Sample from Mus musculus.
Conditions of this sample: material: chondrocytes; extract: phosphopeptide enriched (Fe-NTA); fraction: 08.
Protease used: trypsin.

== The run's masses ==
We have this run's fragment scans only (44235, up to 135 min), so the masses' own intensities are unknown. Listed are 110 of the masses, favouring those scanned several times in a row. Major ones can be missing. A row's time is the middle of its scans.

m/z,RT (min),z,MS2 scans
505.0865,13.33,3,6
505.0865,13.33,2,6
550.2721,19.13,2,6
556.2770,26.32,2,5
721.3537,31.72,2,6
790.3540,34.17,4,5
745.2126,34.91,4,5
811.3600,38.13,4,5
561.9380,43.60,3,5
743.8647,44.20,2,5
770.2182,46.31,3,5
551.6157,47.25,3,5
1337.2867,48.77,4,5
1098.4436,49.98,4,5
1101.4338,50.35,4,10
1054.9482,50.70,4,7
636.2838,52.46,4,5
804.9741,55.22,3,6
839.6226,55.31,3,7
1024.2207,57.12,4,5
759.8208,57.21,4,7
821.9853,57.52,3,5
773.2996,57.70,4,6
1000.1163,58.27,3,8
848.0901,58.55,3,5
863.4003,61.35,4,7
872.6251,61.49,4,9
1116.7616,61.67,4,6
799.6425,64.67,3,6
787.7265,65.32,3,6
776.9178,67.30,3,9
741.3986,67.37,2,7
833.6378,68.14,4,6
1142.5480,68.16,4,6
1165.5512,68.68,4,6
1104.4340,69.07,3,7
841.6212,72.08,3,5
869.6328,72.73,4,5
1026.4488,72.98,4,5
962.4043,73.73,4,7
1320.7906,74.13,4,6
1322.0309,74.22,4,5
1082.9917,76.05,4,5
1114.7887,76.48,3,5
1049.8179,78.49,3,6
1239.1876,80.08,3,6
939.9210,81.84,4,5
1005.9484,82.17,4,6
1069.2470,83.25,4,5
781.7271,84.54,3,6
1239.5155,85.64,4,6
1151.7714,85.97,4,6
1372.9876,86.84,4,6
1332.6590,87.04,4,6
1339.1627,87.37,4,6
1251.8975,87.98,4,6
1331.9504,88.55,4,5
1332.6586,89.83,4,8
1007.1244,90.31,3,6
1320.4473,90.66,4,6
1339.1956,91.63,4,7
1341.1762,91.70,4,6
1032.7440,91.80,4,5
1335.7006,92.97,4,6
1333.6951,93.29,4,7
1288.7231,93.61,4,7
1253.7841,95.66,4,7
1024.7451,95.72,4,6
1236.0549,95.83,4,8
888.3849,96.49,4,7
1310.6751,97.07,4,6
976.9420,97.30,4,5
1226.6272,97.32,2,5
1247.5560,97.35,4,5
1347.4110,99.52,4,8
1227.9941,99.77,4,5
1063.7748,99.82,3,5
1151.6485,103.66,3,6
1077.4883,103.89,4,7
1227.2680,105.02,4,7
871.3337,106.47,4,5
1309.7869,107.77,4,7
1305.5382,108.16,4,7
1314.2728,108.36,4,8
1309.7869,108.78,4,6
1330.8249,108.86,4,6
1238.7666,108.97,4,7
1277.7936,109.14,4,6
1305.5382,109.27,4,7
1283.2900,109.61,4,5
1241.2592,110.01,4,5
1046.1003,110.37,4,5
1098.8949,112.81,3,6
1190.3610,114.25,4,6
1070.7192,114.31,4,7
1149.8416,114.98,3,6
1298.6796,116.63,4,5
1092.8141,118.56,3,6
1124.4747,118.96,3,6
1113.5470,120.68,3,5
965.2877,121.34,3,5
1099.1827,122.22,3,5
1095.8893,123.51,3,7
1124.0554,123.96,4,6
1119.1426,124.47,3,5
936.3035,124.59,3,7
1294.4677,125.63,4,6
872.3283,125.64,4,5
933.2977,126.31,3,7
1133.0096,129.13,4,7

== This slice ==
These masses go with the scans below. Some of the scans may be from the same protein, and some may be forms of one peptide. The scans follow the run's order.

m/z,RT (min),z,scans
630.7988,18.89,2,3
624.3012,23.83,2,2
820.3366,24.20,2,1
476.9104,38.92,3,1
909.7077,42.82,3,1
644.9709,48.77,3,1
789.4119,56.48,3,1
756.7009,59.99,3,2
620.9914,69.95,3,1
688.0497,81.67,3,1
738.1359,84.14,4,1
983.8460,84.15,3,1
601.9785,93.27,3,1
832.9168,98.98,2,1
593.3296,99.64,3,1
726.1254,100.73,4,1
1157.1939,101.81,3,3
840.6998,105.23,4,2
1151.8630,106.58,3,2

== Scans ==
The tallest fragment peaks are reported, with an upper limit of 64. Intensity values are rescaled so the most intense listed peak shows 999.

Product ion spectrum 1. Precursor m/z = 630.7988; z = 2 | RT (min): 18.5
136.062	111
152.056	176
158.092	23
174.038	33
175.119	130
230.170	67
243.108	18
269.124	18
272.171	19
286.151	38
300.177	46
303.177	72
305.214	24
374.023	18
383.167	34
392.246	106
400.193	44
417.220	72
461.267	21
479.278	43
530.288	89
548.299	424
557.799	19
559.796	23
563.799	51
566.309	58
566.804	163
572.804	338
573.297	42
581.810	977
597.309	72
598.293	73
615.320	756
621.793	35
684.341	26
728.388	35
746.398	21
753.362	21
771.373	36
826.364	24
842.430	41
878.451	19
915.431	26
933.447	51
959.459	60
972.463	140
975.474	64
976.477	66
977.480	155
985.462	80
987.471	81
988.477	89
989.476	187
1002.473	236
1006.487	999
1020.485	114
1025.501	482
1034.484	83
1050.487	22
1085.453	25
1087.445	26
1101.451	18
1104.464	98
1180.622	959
Candidate: (tmtpro)-SSS(ph)PTNQR
Reliability: firm
Close rivals: none
From: YEATS domain-containing protein 2 (Yeats2, Q3TUF7)
Annotation: 175.119: y_1 +R, 303.177: y_2 +Q, 417.220: y_3 +N, 615.320: y_5 +PT, 392.246: b_1 +(tmtpro)-S, 479.278: b_2 +S, 158.092: y_1-NH3, 286.151: y_2-NH3, 400.193: y_3-NH3, 597.309: y_5-H2O, 598.293: y_5-NH3, 684.341: y_6-H3PO4, 771.373: y_7-H3PO4, 461.267: b_2-H2O, 548.299: b_3-H3PO4, 746.398: b_5-H3PO4, 826.364: b_5-H2O, 581.810: prec-H3PO4^2, 621.793: prec-H2O^2, 305.214: tag ion

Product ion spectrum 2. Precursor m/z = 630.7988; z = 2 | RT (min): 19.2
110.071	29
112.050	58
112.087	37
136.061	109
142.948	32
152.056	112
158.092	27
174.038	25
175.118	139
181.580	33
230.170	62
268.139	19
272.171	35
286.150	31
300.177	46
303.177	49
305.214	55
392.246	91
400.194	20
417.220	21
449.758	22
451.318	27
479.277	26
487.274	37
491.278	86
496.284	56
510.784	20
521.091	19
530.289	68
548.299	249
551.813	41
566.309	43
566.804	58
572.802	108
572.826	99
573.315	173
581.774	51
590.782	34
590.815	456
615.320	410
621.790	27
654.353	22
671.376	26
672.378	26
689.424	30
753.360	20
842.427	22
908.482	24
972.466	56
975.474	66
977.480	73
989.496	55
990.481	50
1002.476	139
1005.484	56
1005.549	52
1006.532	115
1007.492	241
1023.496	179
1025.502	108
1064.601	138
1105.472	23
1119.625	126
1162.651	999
The same precursor as scan 1. Shared peaks include scan 1's b_1, b_2, y_1, y_2, y_3 and y_5.
Candidate: (tmtpro)-SSS(ph)PTNQR
Reliability: firm
Close rivals: none
From: YEATS domain-containing protein 2 (Yeats2, Q3TUF7)
Annotation: 175.118: y_1 +R, 303.177: y_2 +Q, 417.220: y_3 +N, 615.320: y_5 +PT, 392.246: b_1 +(tmtpro)-S, 479.277: b_2 +S, 158.092: y_1-NH3, 286.150: y_2-NH3, 400.194: y_3-NH3, 548.299: b_3-H3PO4, 621.790: prec-H2O^2, 112.087: Imm-R-NH3, 305.214: tag ion

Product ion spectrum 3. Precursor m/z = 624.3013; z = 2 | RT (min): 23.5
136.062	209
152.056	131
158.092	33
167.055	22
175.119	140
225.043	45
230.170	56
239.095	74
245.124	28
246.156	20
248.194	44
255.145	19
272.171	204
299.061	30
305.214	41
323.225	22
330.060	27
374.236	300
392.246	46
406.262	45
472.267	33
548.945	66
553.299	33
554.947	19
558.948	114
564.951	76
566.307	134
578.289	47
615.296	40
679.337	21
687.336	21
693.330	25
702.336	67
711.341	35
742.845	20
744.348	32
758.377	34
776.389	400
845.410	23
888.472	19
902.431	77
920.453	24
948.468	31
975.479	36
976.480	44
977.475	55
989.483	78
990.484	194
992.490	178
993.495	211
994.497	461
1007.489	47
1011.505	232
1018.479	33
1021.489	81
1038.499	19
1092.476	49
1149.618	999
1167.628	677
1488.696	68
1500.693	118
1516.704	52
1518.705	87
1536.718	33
Candidate: (tmtpro)-S(ph)PTGSTASR
Reliability: good
Close rivals: none
From: CLIP-associating protein 1 (Clasp1, A0A087WNW8)
Annotation: 175.119: y_1 +R, 578.289: y_6, 679.337: y_7 +T, 776.389: y_8 +P, 158.092: y_1-NH3, 245.124: y_2-NH3, 758.377: y_8-H2O, 888.472: b_7-H3PO4, 615.296: prec-H2O^2, 305.214: tag ion

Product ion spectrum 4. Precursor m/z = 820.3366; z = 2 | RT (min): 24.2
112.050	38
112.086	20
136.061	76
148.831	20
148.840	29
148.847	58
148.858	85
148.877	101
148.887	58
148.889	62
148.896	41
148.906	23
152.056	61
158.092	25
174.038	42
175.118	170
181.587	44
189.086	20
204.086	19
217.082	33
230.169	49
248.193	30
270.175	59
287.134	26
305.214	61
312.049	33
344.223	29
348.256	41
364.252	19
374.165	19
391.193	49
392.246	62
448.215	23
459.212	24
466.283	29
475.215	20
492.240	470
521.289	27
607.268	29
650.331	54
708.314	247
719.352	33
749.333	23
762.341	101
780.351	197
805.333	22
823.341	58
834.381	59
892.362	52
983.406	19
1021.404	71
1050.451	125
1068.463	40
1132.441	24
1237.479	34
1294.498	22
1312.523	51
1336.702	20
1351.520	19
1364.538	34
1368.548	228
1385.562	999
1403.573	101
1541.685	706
Candidate: (tmtpro)-SEES(ph)DTDTSER
Reliability: firm
Close rivals: none
From: Oxysterol-binding protein-related protein 8 (Osbpl8, B9EJ86)
Annotation: 175.118: y_1 +R, 391.193: y_3 +SE, 492.240: y_4 +T, 607.268: y_5 +D, 708.314: y_6 +T, 823.341: y_7 +D, 392.246: b_1 +(tmtpro)-S, 521.289: b_2 +E, 650.331: b_3 +E, 158.092: y_1-NH3, 287.134: y_2-NH3, 374.165: y_3-NH3, 475.215: y_4-NH3, 805.333: y_7-H2O, 892.362: y_8-H3PO4, 1021.404: y_9-H3PO4, 719.352: b_4-H3PO4, 834.381: b_5-H3PO4, 1050.451: b_7-H3PO4, 364.252: a_1, 112.086: Imm-R-NH3, 305.214: tag ion

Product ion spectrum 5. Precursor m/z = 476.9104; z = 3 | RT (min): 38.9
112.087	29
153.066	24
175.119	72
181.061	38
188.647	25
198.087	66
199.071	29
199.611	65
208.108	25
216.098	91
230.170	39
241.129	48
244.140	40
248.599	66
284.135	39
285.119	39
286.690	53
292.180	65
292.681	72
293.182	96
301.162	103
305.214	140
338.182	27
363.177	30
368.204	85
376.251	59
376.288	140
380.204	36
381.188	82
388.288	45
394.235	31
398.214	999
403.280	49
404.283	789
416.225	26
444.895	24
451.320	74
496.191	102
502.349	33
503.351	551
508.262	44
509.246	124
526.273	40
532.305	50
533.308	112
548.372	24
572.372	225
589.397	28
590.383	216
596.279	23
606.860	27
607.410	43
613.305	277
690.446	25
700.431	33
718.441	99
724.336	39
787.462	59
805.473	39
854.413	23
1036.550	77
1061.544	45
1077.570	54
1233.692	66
Candidate: (tmtpro)-VVSQSQPGS(ph)R
Reliability: firm
Close rivals: none
From: CLIP-associating protein 1 (Clasp1, A0A087WNW8)
Annotation: 175.119: y_1 +R, 496.191: y_4 +PGS(ph), 248.599: y_4^2, 404.283: b_1 +(tmtpro)-V, 503.351: b_2 +V, 590.383: b_3 +S, 718.441: b_4 +Q, 805.473: b_5 +S, 244.140: y_2-H3PO4, 301.162: y_3-H3PO4, 398.214: y_4-H3PO4, 199.611: y_4-H3PO4^2, 526.273: y_5-H3PO4, 613.305: y_6-H3PO4, 572.372: b_3-H2O, 700.431: b_4-H2O, 787.462: b_5-H2O, 376.288: a_1, 690.446: a_4, 198.087: int SQ-H2O, 216.098: int SQ, 112.087: Imm-R-NH3, 305.214: tag ion

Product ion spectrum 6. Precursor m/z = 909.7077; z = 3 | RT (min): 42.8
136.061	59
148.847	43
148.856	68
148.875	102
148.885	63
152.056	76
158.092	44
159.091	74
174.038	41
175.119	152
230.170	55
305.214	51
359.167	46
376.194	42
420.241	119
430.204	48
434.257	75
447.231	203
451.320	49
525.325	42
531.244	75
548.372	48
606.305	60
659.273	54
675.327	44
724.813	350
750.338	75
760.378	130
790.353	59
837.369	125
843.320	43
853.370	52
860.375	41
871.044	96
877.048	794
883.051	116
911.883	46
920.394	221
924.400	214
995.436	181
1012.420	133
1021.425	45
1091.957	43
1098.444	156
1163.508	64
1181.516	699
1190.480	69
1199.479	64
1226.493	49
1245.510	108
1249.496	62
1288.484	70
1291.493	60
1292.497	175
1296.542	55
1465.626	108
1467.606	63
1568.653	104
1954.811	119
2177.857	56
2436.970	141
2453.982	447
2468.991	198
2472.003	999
Candidate: (tmtpro)-EGDS(ph)DRDTGNDWASSSSEANSR
Reliability: firm
Close rivals: none
From: Histone-lysine N-methyltransferase EZH1 (Ezh1, P70351)
Annotation: 175.119: y_1 +R, 376.194: y_3 +NS, 447.231: y_4 +A, 750.338: y_7 +SSE, 837.369: y_8 +S, 924.400: y_9 +S, 995.436: y_10 +A, 1181.516: y_11 +W, 1296.542: y_12 +D, 1467.606: y_14 +GN, 1568.653: y_15 +T, 920.394: y_17^2 +RD, 1954.811: y_18 +D, 434.257: b_1 +(tmtpro)-E, 606.305: b_3 +GD, 659.273: b_9^2, 158.092: y_1-NH3, 359.167: y_3-NH3, 430.204: y_4-NH3, 1163.508: y_11-H2O, 911.883: y_17-NH3^2, 1012.420: y_19-H3PO4^2, 1098.444: y_21-H3PO4^2, 675.327: b_4-H3PO4, 790.353: b_5-H3PO4, 531.244: b_7-H3PO4^2, 724.813: b_11-H3PO4^2, 853.370: b_13-H3PO4^2, 1091.957: b_18-H3PO4^2, 877.048: prec-H3PO4^3, 159.091: Imm-W, 305.214: tag ion

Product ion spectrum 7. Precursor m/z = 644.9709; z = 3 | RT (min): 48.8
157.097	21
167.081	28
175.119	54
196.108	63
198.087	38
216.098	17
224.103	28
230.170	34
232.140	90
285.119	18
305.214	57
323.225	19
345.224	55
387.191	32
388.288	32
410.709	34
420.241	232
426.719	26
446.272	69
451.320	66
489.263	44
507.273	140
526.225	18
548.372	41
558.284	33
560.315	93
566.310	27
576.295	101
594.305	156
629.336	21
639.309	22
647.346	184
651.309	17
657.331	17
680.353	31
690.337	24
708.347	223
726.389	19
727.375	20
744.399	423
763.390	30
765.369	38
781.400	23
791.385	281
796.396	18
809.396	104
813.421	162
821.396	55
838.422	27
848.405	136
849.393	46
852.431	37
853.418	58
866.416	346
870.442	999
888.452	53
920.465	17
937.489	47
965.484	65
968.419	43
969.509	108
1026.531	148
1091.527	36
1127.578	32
Candidate: (tmtpro)-N(deam)S(ph)SNTGVGSPSNTIGR
Reliability: good
Close rivals: none
From: CLIP-associating protein 1 (Clasp1, A0A087WNW8)
Annotation: 175.119: y_1 +R, 232.140: y_2 +G, 345.224: y_3 +I, 446.272: y_4 +T, 560.315: y_5 +N, 647.346: y_6 +S, 744.399: y_7 +P, 888.452: y_9 +GS, 420.241: b_1 +(tmtpro)-N(deam), 629.336: y_6-H2O, 726.389: y_7-H2O, 727.375: y_7-NH3, 813.421: y_8-H2O, 870.442: y_9-H2O, 969.509: y_10-H2O, 1026.531: y_11-H2O, 1127.578: y_12-H2O, 708.347: y_15-H3PO4^2, 489.263: b_2-H3PO4, 576.295: b_3-H3PO4, 690.337: b_4-H3PO4, 791.385: b_5-H3PO4, 848.405: b_6-H3PO4, 1091.527: b_9-H3PO4, 157.097: int GV, 198.087: int NT-H2O, 216.098: int NT, 305.214: tag ion

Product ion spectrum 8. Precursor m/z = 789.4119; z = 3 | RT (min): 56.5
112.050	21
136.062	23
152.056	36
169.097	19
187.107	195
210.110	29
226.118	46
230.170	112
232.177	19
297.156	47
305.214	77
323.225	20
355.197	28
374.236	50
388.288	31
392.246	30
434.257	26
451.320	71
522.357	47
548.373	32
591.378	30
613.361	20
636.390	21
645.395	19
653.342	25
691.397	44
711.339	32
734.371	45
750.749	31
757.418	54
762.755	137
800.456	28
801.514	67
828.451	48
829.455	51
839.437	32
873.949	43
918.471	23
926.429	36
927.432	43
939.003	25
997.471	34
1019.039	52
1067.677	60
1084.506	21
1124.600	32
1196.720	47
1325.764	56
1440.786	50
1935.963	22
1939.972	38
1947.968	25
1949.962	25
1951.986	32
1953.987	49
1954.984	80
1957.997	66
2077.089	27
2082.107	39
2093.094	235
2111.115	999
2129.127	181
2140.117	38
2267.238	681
Candidate: (tmtpro)-SSSSSQESLNRPLS(ph)AK(tmtpro)
Reliability: good
Close rivals: none
From: CLIP-associating protein 1 (Clasp1, A0A087WNW8)
Annotation: 451.320: y_1 +K(tmtpro), 522.357: y_2 +A, 392.246: b_1 +(tmtpro)-S, 653.342: b_4 +SSS, 997.471: b_7 +SQE, 1084.506: b_8 +S, 734.371: b_11^2 +LNR, 839.437: b_13^2 +PL, 591.378: y_3-H3PO4, 801.514: y_5-H3PO4, 636.390: y_9-H3PO4^2, 939.003: y_15-H3PO4^2, 873.949: b_14-H3PO4^2, 305.214: tag ion

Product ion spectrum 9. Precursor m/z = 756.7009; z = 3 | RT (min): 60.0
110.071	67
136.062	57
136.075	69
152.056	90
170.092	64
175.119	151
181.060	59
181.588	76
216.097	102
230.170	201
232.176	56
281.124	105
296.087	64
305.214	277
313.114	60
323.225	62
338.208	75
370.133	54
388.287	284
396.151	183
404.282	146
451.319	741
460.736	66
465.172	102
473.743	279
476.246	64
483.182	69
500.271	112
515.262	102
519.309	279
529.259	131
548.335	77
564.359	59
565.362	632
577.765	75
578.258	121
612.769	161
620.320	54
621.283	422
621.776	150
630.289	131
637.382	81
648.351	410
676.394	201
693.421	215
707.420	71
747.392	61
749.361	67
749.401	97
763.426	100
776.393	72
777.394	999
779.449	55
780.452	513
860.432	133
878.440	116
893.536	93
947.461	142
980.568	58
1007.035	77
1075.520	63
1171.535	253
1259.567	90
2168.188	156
Candidate: (tmtpro)-VDEETS(ph)QDSLSQNK(tmtpro)
Reliability: good
Close rivals: none
From: Trimethylguanosine synthase (Tgs1, Q923W1)
Annotation: 451.319: y_1 +K(tmtpro), 565.362: y_2 +N, 693.421: y_3 +Q, 780.452: y_4 +S, 893.536: y_5 +L, 980.568: y_6 +S, 404.282: b_1 +(tmtpro)-V, 519.309: b_2 +D, 648.351: b_3 +E, 777.394: b_4 +E, 878.440: b_5 +T, 548.335: y_2-NH3, 676.394: y_3-NH3, 763.426: y_4-NH3, 860.432: b_5-H2O, 947.461: b_6-H3PO4, 1075.520: b_7-H3PO4, 749.401: a_4, 216.097: int SQ, 305.214: tag ion

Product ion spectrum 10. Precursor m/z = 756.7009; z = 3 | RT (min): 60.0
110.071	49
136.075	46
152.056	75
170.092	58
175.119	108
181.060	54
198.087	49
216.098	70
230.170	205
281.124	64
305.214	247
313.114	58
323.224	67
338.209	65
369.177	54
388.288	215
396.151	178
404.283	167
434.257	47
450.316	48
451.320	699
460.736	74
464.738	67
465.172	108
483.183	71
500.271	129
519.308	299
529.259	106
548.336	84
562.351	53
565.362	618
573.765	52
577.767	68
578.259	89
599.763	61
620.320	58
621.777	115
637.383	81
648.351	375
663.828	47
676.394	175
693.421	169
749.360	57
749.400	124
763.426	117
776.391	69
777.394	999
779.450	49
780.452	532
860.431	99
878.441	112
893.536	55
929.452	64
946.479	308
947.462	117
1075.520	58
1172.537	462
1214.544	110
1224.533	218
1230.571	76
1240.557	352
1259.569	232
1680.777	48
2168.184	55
Same precursor as scan 9 and at about the same time. The peaks in common include scan 9's b_3, b_4, b_5, y_1, y_2, y_3, y_4 and y_5.
Candidate: (tmtpro)-VDEETS(ph)QDSLSQNK(tmtpro)
Reliability: fair
Close rivals: (tmtpro)-VDEETSQDS(ph)LSQNK(tmtpro) [speculative]
Too few site-determining ions to place the modification firmly.
From: Trimethylguanosine synthase (Tgs1, Q923W1)
Annotation under the best match: 451.320: y_1 +K(tmtpro), 565.362: y_2 +N, 693.421: y_3 +Q, 780.452: y_4 +S, 893.536: y_5 +L, 404.283: b_1 +(tmtpro)-V, 519.308: b_2 +D, 648.351: b_3 +E, 777.394: b_4 +E, 878.441: b_5 +T, 548.336: y_2-NH3, 676.394: y_3-NH3, 763.426: y_4-NH3, 860.431: b_5-H2O, 947.462: b_6-H3PO4, 1075.520: b_7-H3PO4, 749.400: a_4, 198.087: int SQ-H2O, 216.098: int SQ, 305.214: tag ion

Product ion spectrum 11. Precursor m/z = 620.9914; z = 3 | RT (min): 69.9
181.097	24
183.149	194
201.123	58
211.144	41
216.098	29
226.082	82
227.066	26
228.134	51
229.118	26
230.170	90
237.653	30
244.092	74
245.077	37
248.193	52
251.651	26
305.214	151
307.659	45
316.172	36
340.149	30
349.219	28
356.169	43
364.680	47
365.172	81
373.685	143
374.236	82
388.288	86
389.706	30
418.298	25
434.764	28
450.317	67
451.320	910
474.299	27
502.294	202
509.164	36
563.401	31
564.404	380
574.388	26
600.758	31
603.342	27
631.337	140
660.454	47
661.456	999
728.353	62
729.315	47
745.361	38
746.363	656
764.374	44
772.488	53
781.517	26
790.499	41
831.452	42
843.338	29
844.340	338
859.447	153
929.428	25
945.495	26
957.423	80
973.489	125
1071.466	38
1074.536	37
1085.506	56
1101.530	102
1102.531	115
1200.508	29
Candidate: (tmtpro)-S(ph)QEDLNEPIK(tmtpro)
Reliability: firm
Close rivals: none
From: CLIP-associating protein 1 (Clasp1, A0A087WNW8)
Annotation: 451.320: y_1 +K(tmtpro), 564.404: y_2 +I, 661.456: y_3 +P, 790.499: y_4 +E, 729.315: b_3 +(tmtpro)-S(ph)QE, 844.340: b_4 +D, 957.423: b_5 +L, 1071.466: b_6 +N, 1200.508: b_7 +E, 772.488: y_4-H2O, 502.294: b_2-H3PO4, 631.337: b_3-H3PO4, 746.363: b_4-H3PO4, 859.447: b_5-H3PO4, 973.489: b_6-H3PO4, 1102.531: b_7-H3PO4, 929.428: a_5, 183.149: int PI-CO, 201.123: int DL-CO, 211.144: int PI, 216.098: int NE-CO, 226.082: int NE-H2O, 227.066: int ED-H2O, 228.134: int LN, 229.118: int DL, 244.092: int NE, 245.077: int ED, 305.214: tag ion

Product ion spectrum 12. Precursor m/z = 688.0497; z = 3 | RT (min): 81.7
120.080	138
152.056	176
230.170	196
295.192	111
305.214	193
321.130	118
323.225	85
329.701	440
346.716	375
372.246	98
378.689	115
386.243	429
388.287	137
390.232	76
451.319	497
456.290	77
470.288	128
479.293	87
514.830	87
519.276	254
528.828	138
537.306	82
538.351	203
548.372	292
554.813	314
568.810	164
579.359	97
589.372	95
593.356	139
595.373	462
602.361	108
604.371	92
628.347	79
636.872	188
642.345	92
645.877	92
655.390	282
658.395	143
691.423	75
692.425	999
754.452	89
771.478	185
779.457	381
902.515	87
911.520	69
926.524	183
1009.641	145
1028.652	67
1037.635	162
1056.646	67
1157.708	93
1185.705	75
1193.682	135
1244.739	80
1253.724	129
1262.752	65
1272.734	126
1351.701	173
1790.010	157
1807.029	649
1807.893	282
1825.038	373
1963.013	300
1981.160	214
Candidate: (tmtpro)-QRS(ph)LPAVFSPGSK(tmtpro)
Reliability: firm
Close rivals: none
From: Rho guanine nucleotide exchange factor 28 (Arhgef28, P97433)
Annotation: 451.319: y_1 +K(tmtpro), 538.351: y_2 +S, 595.373: y_3 +G, 692.425: y_4 +P, 346.716: y_4^2, 779.457: y_5 +S, 390.232: y_5^2, 926.524: y_6 +F, 1193.682: y_9 +PAV, 589.372: b_2 +(tmtpro)-QR, 295.192: b_2^2, 378.689: b_3^2 +S(ph), 519.276: b_6^2 +LPA, 568.810: b_7^2 +V, 642.345: b_8^2 +F, 658.395: b_3-H3PO4, 329.701: b_3-H3PO4^2, 771.478: b_4-H3PO4, 386.243: b_4-H3PO4^2, 470.288: b_6-H3PO4^2, 1185.705: b_8-H3PO4, 593.356: b_8-H3PO4^2, 1272.734: b_9-H3PO4, 636.872: b_9-H3PO4^2, 655.390: prec-H3PO4^3, 120.080: Imm-F, 305.214: tag ion

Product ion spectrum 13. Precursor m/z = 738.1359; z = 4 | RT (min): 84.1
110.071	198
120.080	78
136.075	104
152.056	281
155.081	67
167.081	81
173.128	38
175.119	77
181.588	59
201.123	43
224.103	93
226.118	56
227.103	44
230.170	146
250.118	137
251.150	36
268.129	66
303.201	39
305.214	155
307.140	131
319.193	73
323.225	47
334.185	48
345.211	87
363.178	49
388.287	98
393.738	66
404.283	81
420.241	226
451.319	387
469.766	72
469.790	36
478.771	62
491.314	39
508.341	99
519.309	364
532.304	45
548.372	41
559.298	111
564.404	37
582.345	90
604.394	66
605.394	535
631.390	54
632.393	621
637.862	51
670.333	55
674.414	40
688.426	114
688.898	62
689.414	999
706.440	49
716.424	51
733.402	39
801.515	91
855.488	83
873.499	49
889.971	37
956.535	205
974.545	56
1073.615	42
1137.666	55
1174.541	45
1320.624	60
Candidate: (tmtpro)-DVLGPSTVVANSDEPQHLT(ph)PGK(tmtpro)
Reliability: firm
Close rivals: none
From: Oxysterol-binding protein-related protein 8 (Osbpl8, B9EJ86)
Annotation: 451.319: y_1 +K(tmtpro), 508.341: y_2 +G, 605.394: y_3 +P, 303.201: y_3^2, 420.241: b_1 +(tmtpro)-D, 519.309: b_2 +V, 632.393: b_3 +L, 689.414: b_4 +G, 873.499: b_6 +PS, 974.545: b_7 +T, 1073.615: b_8 +V, 688.426: y_4-H3PO4, 801.515: y_5-H3PO4, 469.790: y_6-H3PO4^2, 582.345: y_8-H3PO4^2, 889.971: y_14-H3PO4^2, 855.488: b_6-H2O, 956.535: b_7-H2O, 491.314: a_2, 604.394: a_3, 155.081: int GP, 173.128: int TV-CO, 201.123: int TV, 226.118: int PQ, 227.103: int EP, 251.150: int HL, 363.178: int PQH, 110.071: Imm-H, 305.214: tag ion

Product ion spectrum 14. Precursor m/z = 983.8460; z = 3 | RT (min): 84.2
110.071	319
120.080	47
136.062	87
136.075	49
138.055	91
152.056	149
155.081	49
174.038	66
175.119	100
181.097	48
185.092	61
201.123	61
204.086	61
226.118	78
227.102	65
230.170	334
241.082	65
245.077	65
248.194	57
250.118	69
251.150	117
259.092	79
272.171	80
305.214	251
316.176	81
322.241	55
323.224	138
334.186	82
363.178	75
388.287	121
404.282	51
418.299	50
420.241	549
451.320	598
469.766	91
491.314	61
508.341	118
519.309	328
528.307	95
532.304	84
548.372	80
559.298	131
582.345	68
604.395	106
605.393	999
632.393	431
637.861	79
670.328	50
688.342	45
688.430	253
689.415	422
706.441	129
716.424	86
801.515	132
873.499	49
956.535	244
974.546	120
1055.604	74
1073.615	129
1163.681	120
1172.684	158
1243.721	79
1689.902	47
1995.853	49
The same neutral mass as scan 13, at another charge and at about the same time. Recurring here: scan 13's b_3, b_4, b_6, b_7, b_8, y_1, y_2 and y_3.
Candidate: (tmtpro)-DVLGPSTVVANSDEPQHLT(ph)PGK(tmtpro)
Reliability: firm
Close rivals: none
From: Oxysterol-binding protein-related protein 8 (Osbpl8, B9EJ86)
Annotation: 451.320: y_1 +K(tmtpro), 508.341: y_2 +G, 605.393: y_3 +P, 420.241: b_1 +(tmtpro)-D, 519.309: b_2 +V, 632.393: b_3 +L, 689.415: b_4 +G, 873.499: b_6 +PS, 974.546: b_7 +T, 1073.615: b_8 +V, 1172.684: b_9 +V, 1243.721: b_10 +A, 688.430: y_4-H3PO4, 801.515: y_5-H3PO4, 1163.681: y_8-H3PO4, 582.345: y_8-H3PO4^2, 956.535: b_7-H2O, 1055.604: b_8-H2O, 491.314: a_2, 604.395: a_3, 155.081: int GP, 185.092: int PS, 201.123: int TV, 226.118: int PQ, 227.102: int EP, 245.077: int DE, 251.150: int HL, 363.178: int PQH, 110.071: Imm-H, 305.214: tag ion

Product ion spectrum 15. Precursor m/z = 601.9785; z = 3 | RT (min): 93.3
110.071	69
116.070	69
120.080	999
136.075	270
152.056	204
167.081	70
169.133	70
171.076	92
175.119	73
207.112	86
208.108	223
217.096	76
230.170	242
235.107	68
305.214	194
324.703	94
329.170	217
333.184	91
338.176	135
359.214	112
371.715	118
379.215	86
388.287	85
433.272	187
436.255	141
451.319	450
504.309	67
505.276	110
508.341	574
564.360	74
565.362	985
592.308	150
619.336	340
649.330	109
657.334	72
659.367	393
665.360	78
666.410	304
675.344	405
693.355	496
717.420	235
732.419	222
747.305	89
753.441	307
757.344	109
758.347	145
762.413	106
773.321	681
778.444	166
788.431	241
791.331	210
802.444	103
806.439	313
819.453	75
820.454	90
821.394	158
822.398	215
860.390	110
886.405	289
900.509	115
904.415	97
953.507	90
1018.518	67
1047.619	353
Candidate: (tmtpro)-MS(ph)STIFSTGGK(tmtpro)
Reliability: good
Close rivals: (tmtpro)-MSS(ph)TIFSTGGK(tmtpro) [speculative]
Too few site-determining ions to place the modification firmly.
From: Serine/threonine-protein kinase PAK 2 (Pak2, Q8CIN4)
Annotation under the best match: 451.319: y_1 +K(tmtpro), 508.341: y_2 +G, 565.362: y_3 +G, 666.410: y_4 +T, 753.441: y_5 +S, 900.509: y_6 +F, 436.255: b_1 +(tmtpro)-M, 791.331: b_4 +S(ph)ST, 904.415: b_5 +I, 324.703: y_4-H2O^2, 505.276: b_2-H3PO4, 592.308: b_3-H3PO4, 693.355: b_4-H3PO4, 773.321: b_4-H2O, 806.439: b_5-H3PO4, 886.405: b_5-H2O, 953.507: b_6-H3PO4, 207.112: int FS-CO, 217.096: int FS-H2O, 235.107: int FS, 120.080: Imm-F, 305.214: tag ion

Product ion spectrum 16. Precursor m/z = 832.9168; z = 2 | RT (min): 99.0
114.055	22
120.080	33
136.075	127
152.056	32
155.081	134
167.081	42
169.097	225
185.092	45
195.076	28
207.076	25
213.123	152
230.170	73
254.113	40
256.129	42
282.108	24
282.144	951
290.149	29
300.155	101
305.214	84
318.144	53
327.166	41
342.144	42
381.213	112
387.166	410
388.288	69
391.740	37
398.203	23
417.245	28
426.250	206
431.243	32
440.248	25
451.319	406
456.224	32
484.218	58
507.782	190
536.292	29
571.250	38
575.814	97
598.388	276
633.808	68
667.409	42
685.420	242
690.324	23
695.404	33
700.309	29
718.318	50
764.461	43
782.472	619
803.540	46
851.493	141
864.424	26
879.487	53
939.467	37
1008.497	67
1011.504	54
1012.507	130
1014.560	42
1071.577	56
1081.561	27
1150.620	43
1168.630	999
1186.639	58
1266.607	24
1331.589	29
Candidate: (ac)-AVSVPGYS(ph)PSFK(tmtpro)
Reliability: firm
Close rivals: none
From: Protein downstream neighbor of Son (Donson, Q9QXP4)
Annotation: 451.319: y_1 +K(tmtpro), 598.388: y_2 +F, 685.420: y_3 +S, 782.472: y_4 +P, 1266.607: y_8, 633.808: y_8^2, 114.055: b_1 +(ac)-A, 213.123: b_2 +V, 300.155: b_3 +S, 667.409: y_3-H2O, 764.461: y_4-H2O, 851.493: y_5-H3PO4, 1014.560: y_6-H3PO4, 507.782: y_6-H3PO4^2, 1071.577: y_7-H3PO4, 536.292: y_7-H3PO4^2, 1168.630: y_8-H3PO4, 282.144: b_3-H2O, 381.213: b_4-H2O, 155.081: int PG, 167.081: int PS-H2O, 185.092: int PS, 318.144: int PGY, 120.080: Imm-F, 136.075: Imm-Y, 305.214: tag ion

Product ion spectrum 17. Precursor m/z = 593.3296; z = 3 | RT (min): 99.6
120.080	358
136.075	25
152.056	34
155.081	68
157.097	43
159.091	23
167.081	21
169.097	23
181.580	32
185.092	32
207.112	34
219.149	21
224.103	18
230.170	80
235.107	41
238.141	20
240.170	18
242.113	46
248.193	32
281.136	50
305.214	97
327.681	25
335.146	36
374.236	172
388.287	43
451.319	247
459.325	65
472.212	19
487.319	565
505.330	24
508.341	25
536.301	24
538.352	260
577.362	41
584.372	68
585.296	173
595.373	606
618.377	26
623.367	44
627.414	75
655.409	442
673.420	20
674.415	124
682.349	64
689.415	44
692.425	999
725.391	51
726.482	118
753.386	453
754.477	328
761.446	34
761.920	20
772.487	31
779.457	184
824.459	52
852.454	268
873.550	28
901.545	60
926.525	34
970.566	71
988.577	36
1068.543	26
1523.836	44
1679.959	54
Relative to scan 12, this peptide measures about 284.16 Da lighter. Recurring here: that scan's y_1, y_2, y_3, y_4, y_5 and y_6.
Candidate: (tmtpro)-S(ph)LPAVFSPGSK(tmtpro)
Reliability: firm
Close rivals: none
From: Rho guanine nucleotide exchange factor 28 (Arhgef28, P97433)
Annotation: 451.319: y_1 +K(tmtpro), 538.352: y_2 +S, 595.373: y_3 +G, 692.425: y_4 +P, 779.457: y_5 +S, 926.525: y_6 +F, 472.212: b_1 +(tmtpro)-S(ph), 585.296: b_2 +L, 682.349: b_3 +P, 753.386: b_4 +A, 852.454: b_5 +V, 577.362: y_3-H2O, 674.415: y_4-H2O, 761.446: y_5-H2O, 487.319: b_2-H3PO4, 584.372: b_3-H3PO4, 655.409: b_4-H3PO4, 754.477: b_5-H3PO4, 901.545: b_6-H3PO4, 988.577: b_7-H3PO4, 1068.543: b_7-H2O, 725.391: a_4, 824.459: a_5, 155.081: int PG, 157.097: int SP-CO, 167.081: int SP-H2O, 169.097: int PA, 185.092: int SP, 207.112: int FS-CO, 224.103: int SPG-H2O, 235.107: int FS, 242.113: int SPG, 120.080: Imm-F, 305.214: tag ion

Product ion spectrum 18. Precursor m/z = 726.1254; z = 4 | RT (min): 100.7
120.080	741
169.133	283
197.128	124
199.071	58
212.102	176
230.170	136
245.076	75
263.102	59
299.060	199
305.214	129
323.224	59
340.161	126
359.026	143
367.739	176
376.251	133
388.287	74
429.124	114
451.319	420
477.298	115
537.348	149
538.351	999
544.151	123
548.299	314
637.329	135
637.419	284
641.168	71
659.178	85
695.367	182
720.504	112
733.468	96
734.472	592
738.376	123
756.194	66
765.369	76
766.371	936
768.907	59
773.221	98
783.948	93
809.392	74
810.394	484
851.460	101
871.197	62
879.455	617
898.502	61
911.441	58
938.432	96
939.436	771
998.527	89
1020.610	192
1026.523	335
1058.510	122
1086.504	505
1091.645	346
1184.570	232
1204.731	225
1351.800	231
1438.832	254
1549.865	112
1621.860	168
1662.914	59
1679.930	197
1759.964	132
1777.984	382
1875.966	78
Candidate: (tmtpro)-ATC(cam)ELFPNQSFLAS(ph)GSSIRK(tmtpro)
Reliability: speculative
Close rivals: (tmtpro)-ATC(cam)ELFPNQSFLASGS(ph)SIRK(tmtpro) [speculative]; (tmtpro)-ATC(cam)ELFPNQSFLASGSS(ph)IRK(tmtpro) [speculative]
Too few site-determining ions to place the modification firmly.
From: Septin-10 (Septin10, Q8C650)
Annotation under the best match: 451.319: y_1 +K(tmtpro), 720.504: y_3 +IR, 768.907: y_11^2, 1875.966: y_14 +PNQ, 376.251: b_1 +(tmtpro)-A, 477.298: b_2 +T, 637.329: b_3 +C(cam), 766.371: b_4 +E, 879.455: b_5 +L, 1026.523: b_6 +F, 1020.610: y_7-H3PO4, 1091.645: y_8-H3PO4, 1204.731: y_9-H3PO4, 1351.800: y_10-H3PO4, 1438.832: y_11-H3PO4, 783.948: y_12-H3PO4^2, 1777.984: y_14-H3PO4, 738.376: a_4, 851.460: a_5, 998.527: a_6, 340.161: int PNQ, 120.080: Imm-F, 305.214: tag ion

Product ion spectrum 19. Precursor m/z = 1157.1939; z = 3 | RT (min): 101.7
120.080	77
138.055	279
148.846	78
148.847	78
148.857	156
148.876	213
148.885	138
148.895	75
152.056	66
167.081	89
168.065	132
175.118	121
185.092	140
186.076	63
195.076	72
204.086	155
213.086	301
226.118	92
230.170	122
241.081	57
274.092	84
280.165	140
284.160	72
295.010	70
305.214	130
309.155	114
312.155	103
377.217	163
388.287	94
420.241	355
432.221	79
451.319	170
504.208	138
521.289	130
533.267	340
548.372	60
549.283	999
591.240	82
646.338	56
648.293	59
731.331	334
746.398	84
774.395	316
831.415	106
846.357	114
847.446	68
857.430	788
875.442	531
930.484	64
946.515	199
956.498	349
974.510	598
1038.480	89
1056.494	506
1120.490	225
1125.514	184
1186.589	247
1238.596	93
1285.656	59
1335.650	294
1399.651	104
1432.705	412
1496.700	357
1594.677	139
Candidate: (tmtpro)-DEPQTVPDVPSFGDSPPLS(ph)PIDM(ox)DTQER
Reliability: firm
Close rivals: none
From: Transcription factor JunD (Jund, P15066)
Annotation: 175.118: y_1 +R, 432.221: y_3 +QE, 533.267: y_4 +T, 648.293: y_5 +D, 1120.490: y_9, 1594.677: y_13, 420.241: b_1 +(tmtpro)-D, 549.283: b_2 +E, 646.338: b_3 +P, 774.395: b_4 +Q, 875.442: b_5 +T, 974.510: b_6 +V, 1186.589: b_8 +PD, 1285.656: b_9 +V, 731.331: y_6-CH4SO, 846.357: y_7-CH4SO, 1056.494: y_9-CH4SO, 1399.651: y_12-H3PO4, 1496.700: y_13-H3PO4, 857.430: b_5-H2O, 956.498: b_6-H2O, 521.289: a_2, 746.398: a_4, 847.446: a_5, 946.515: a_6, 167.081: int PS-H2O, 185.092: int PS, 213.086: int PD, 226.118: int PQ, 284.160: int VPS, 312.155: int VPD, 504.208: int PSFGD, 591.240: int PSFGDS, 120.080: Imm-F, 305.214: tag ion

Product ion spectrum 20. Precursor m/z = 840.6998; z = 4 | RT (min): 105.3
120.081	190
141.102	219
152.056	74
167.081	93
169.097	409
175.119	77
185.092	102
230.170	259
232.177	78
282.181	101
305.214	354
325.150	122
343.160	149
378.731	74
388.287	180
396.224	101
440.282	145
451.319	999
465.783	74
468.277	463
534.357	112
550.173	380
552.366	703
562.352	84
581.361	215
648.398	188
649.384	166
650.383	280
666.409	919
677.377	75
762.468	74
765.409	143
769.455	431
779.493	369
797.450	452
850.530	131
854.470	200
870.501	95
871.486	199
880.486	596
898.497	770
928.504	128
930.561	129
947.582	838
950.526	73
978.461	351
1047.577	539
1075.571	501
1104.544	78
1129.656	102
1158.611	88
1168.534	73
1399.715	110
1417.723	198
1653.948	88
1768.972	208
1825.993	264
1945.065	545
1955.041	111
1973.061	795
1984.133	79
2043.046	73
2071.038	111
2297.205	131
Candidate: (tmtpro)-YLS(ph)FTPPEK(tmtpro)DGFPSGTPALNTK(tmtpro)
Reliability: firm
Close rivals: none
From: Serine/threonine-protein kinase PAK 2 (Pak2, Q8CIN4)
Annotation: 451.319: y_1 +K(tmtpro), 552.366: y_2 +T, 666.409: y_3 +N, 779.493: y_4 +L, 850.530: y_5 +A, 947.582: y_6 +P, 468.277: b_1 +(tmtpro)-Y, 581.361: b_2 +L, 2071.038: b_12, 534.357: y_2-H2O, 648.398: y_3-H2O, 649.384: y_3-NH3, 762.468: y_4-NH3, 930.561: y_6-NH3, 465.783: y_6-NH3^2, 650.383: b_3-H3PO4, 797.450: b_4-H3PO4, 898.497: b_5-H3PO4, 978.461: b_5-H2O, 1653.948: b_9-H3PO4, 1768.972: b_10-H3PO4, 1825.993: b_11-H3PO4, 1973.061: b_12-H3PO4, 440.282: a_1, 2043.046: a_12, 141.102: int PA-CO, 167.081: int PS-H2O, 169.097: int PA, 185.092: int PS, 282.181: int PAL, 343.160: int PSGT, 396.224: int PALN, 562.352: int EK(tmtpro), 677.377: int EK(tmtpro)D, 871.486: int PPEK(tmtpro)D, 928.504: int PPEK(tmtpro)DG, 120.081: Imm-F, 305.214: tag ion

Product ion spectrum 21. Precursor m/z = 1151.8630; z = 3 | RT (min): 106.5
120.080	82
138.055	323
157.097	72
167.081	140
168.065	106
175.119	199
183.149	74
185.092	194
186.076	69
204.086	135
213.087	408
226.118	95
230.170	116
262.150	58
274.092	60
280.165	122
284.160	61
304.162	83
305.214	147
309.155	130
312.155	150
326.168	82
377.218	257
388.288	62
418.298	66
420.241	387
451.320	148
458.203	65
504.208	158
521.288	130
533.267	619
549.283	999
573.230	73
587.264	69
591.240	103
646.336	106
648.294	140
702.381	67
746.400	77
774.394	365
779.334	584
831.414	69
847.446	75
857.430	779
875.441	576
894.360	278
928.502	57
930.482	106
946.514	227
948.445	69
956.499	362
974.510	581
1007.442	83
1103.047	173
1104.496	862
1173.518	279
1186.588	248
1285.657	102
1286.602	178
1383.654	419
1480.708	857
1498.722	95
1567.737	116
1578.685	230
Against scan 19, this peptide measures about 15.99 Da lighter. Recurring here: scan 19's b_4, b_5, b_6, b_8, b_9, y_1, y_4 and y_5. Shifted by that mass: that scan's y_9 to 1104.496, y_13 to 1578.685.
Candidate: (tmtpro)-DEPQTVPDVPSFGDSPPLS(ph)PIDMDTQER
Reliability: firm
Close rivals: none
From: Transcription factor JunD (Jund, P15066)
Annotation: 175.119: y_1 +R, 304.162: y_2 +E, 533.267: y_4 +TQ, 648.294: y_5 +D, 779.334: y_6 +M, 894.360: y_7 +D, 1007.442: y_8 +I, 1104.496: y_9 +P, 1578.685: y_13, 420.241: b_1 +(tmtpro)-D, 549.283: b_2 +E, 646.336: b_3 +P, 774.394: b_4 +Q, 875.441: b_5 +T, 974.510: b_6 +V, 1186.588: b_8 +PD, 1285.657: b_9 +V, 1173.518: y_10-H3PO4, 587.264: y_10-H3PO4^2, 1286.602: y_11-H3PO4, 1383.654: y_12-H3PO4, 1480.708: y_13-H3PO4, 1567.737: y_14-H3PO4, 857.430: b_5-H2O, 956.499: b_6-H2O, 521.288: a_2, 746.400: a_4, 847.446: a_5, 946.514: a_6, 157.097: int PS-CO, 167.081: int PS-H2O, 185.092: int PS, 213.087: int PD, 226.118: int PQ, 284.160: int VPS, 312.155: int VPD, 326.168: int PID, 504.208: int PSFGD, 591.240: int PSFGDS, 120.080: Imm-F, 305.214: tag ion

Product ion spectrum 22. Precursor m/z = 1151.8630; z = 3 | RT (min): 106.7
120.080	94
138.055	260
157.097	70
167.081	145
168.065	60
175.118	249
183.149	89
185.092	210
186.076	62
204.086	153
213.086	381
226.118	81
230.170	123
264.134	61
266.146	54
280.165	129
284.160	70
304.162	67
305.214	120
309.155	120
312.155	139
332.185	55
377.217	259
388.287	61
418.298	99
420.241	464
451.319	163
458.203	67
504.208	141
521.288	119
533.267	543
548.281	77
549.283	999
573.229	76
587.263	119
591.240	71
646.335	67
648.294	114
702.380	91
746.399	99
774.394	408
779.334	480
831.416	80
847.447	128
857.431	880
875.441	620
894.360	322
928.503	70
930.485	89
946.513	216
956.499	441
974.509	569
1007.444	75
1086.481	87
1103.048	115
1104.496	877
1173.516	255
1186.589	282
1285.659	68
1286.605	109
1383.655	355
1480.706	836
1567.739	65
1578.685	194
Same precursor as scan 21 and at about the same time. The peaks in common include that scan's y_2, y_4, y_5, y_6, y_7, y_8, y_9 and y_13.
Candidate: (tmtpro)-DEPQTVPDVPSFGDSPPLS(ph)PIDMDTQER
Reliability: firm
Close rivals: none
From: Transcription factor JunD (Jund, P15066)
Annotation: 175.118: y_1 +R, 304.162: y_2 +E, 533.267: y_4 +TQ, 648.294: y_5 +D, 779.334: y_6 +M, 894.360: y_7 +D, 1007.444: y_8 +I, 1104.496: y_9 +P, 1578.685: y_13, 420.241: b_1 +(tmtpro)-D, 549.283: b_2 +E, 646.335: b_3 +P, 774.394: b_4 +Q, 875.441: b_5 +T, 974.509: b_6 +V, 1186.589: b_8 +PD, 1285.659: b_9 +V, 1086.481: y_9-H2O, 1173.516: y_10-H3PO4, 587.263: y_10-H3PO4^2, 1286.605: y_11-H3PO4, 1383.655: y_12-H3PO4, 1480.706: y_13-H3PO4, 1567.739: y_14-H3PO4, 857.431: b_5-H2O, 956.499: b_6-H2O, 521.288: a_2, 746.399: a_4, 847.447: a_5, 946.513: a_6, 157.097: int PS-CO, 167.081: int PS-H2O, 185.092: int PS, 213.086: int PD, 226.118: int PQ, 284.160: int VPS, 312.155: int VPD, 504.208: int PSFGD, 591.240: int PSFGDS, 120.080: Imm-F, 305.214: tag ion

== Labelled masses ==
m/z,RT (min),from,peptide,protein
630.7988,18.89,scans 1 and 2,(tmtpro)-SSS(ph)PTNQR,Yeats2
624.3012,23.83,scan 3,(tmtpro)-S(ph)PTGSTASR,Clasp1
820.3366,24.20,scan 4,(tmtpro)-SEES(ph)DTDTSER,Osbpl8
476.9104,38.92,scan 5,(tmtpro)-VVSQSQPGS(ph)R,Clasp1
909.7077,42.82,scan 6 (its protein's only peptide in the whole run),(tmtpro)-EGDS(ph)DRDTGNDWASSSSEANSR,Ezh1 (rests on one peptide)
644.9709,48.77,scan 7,(tmtpro)-N(deam)S(ph)SNTGVGSPSNTIGR,Clasp1
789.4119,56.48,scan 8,(tmtpro)-SSSSSQESLNRPLS(ph)AK(tmtpro),Clasp1
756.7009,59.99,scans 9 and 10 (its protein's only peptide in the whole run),(tmtpro)-VDEETS(ph)QDSLSQNK(tmtpro),Tgs1 (rests on one peptide)
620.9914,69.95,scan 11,(tmtpro)-S(ph)QEDLNEPIK(tmtpro),Clasp1
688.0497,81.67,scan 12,(tmtpro)-QRS(ph)LPAVFSPGSK(tmtpro),Arhgef28
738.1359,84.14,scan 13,(tmtpro)-DVLGPSTVVANSDEPQHLT(ph)PGK(tmtpro),Osbpl8
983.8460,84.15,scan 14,(tmtpro)-DVLGPSTVVANSDEPQHLT(ph)PGK(tmtpro),Osbpl8
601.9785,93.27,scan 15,(tmtpro)-MS(ph)STIFSTGGK(tmtpro) (site uncertain),Pak2
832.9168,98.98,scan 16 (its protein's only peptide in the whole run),(ac)-AVSVPGYS(ph)PSFK(tmtpro),Donson (rests on one peptide)
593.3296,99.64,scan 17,(tmtpro)-S(ph)LPAVFSPGSK(tmtpro),Arhgef28
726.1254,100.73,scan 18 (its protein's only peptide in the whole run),(tmtpro)-ATC(cam)ELFPNQSFLAS(ph)GSSIRK(tmtpro) (site uncertain),Septin10 (rests on one peptide)
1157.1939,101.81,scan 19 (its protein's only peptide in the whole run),(tmtpro)-DEPQTVPDVPSFGDSPPLS(ph)PIDM(ox)DTQER,Jund (rests on one peptide)
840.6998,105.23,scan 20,(tmtpro)-YLS(ph)FTPPEK(tmtpro)DGFPSGTPALNTK(tmtpro),Pak2
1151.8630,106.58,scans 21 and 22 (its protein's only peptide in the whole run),(tmtpro)-DEPQTVPDVPSFGDSPPLS(ph)PIDMDTQER,Jund (rests on one peptide)

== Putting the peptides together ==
- Scans 3, 5, 7, 8 and 11: 5 peptides of CLIP-associating protein 1 (Clasp1, A0A087WNW8). These scans cover residues 555-570, 572-580, 684-693, 1059-1074 and 1133-1142 of its 1475 residues.
- Scans 4, 13 and 14: 2 peptides of Oxysterol-binding protein-related protein 8 (Osbpl8, B9EJ86). These scans cover residues 21-42 and 350-360 of its 889 residues.
- Scans 12 and 17: 2 peptides of Rho guanine nucleotide exchange factor 28 (Arhgef28, P97433). These scans cover residues 1533-1545 of its 1700 residues.
- Scans 15 and 20: 2 peptides of Serine/threonine-protein kinase PAK 2 (Pak2, Q8CIN4). These scans cover residues 18-28 and 139-160 of its 524 residues.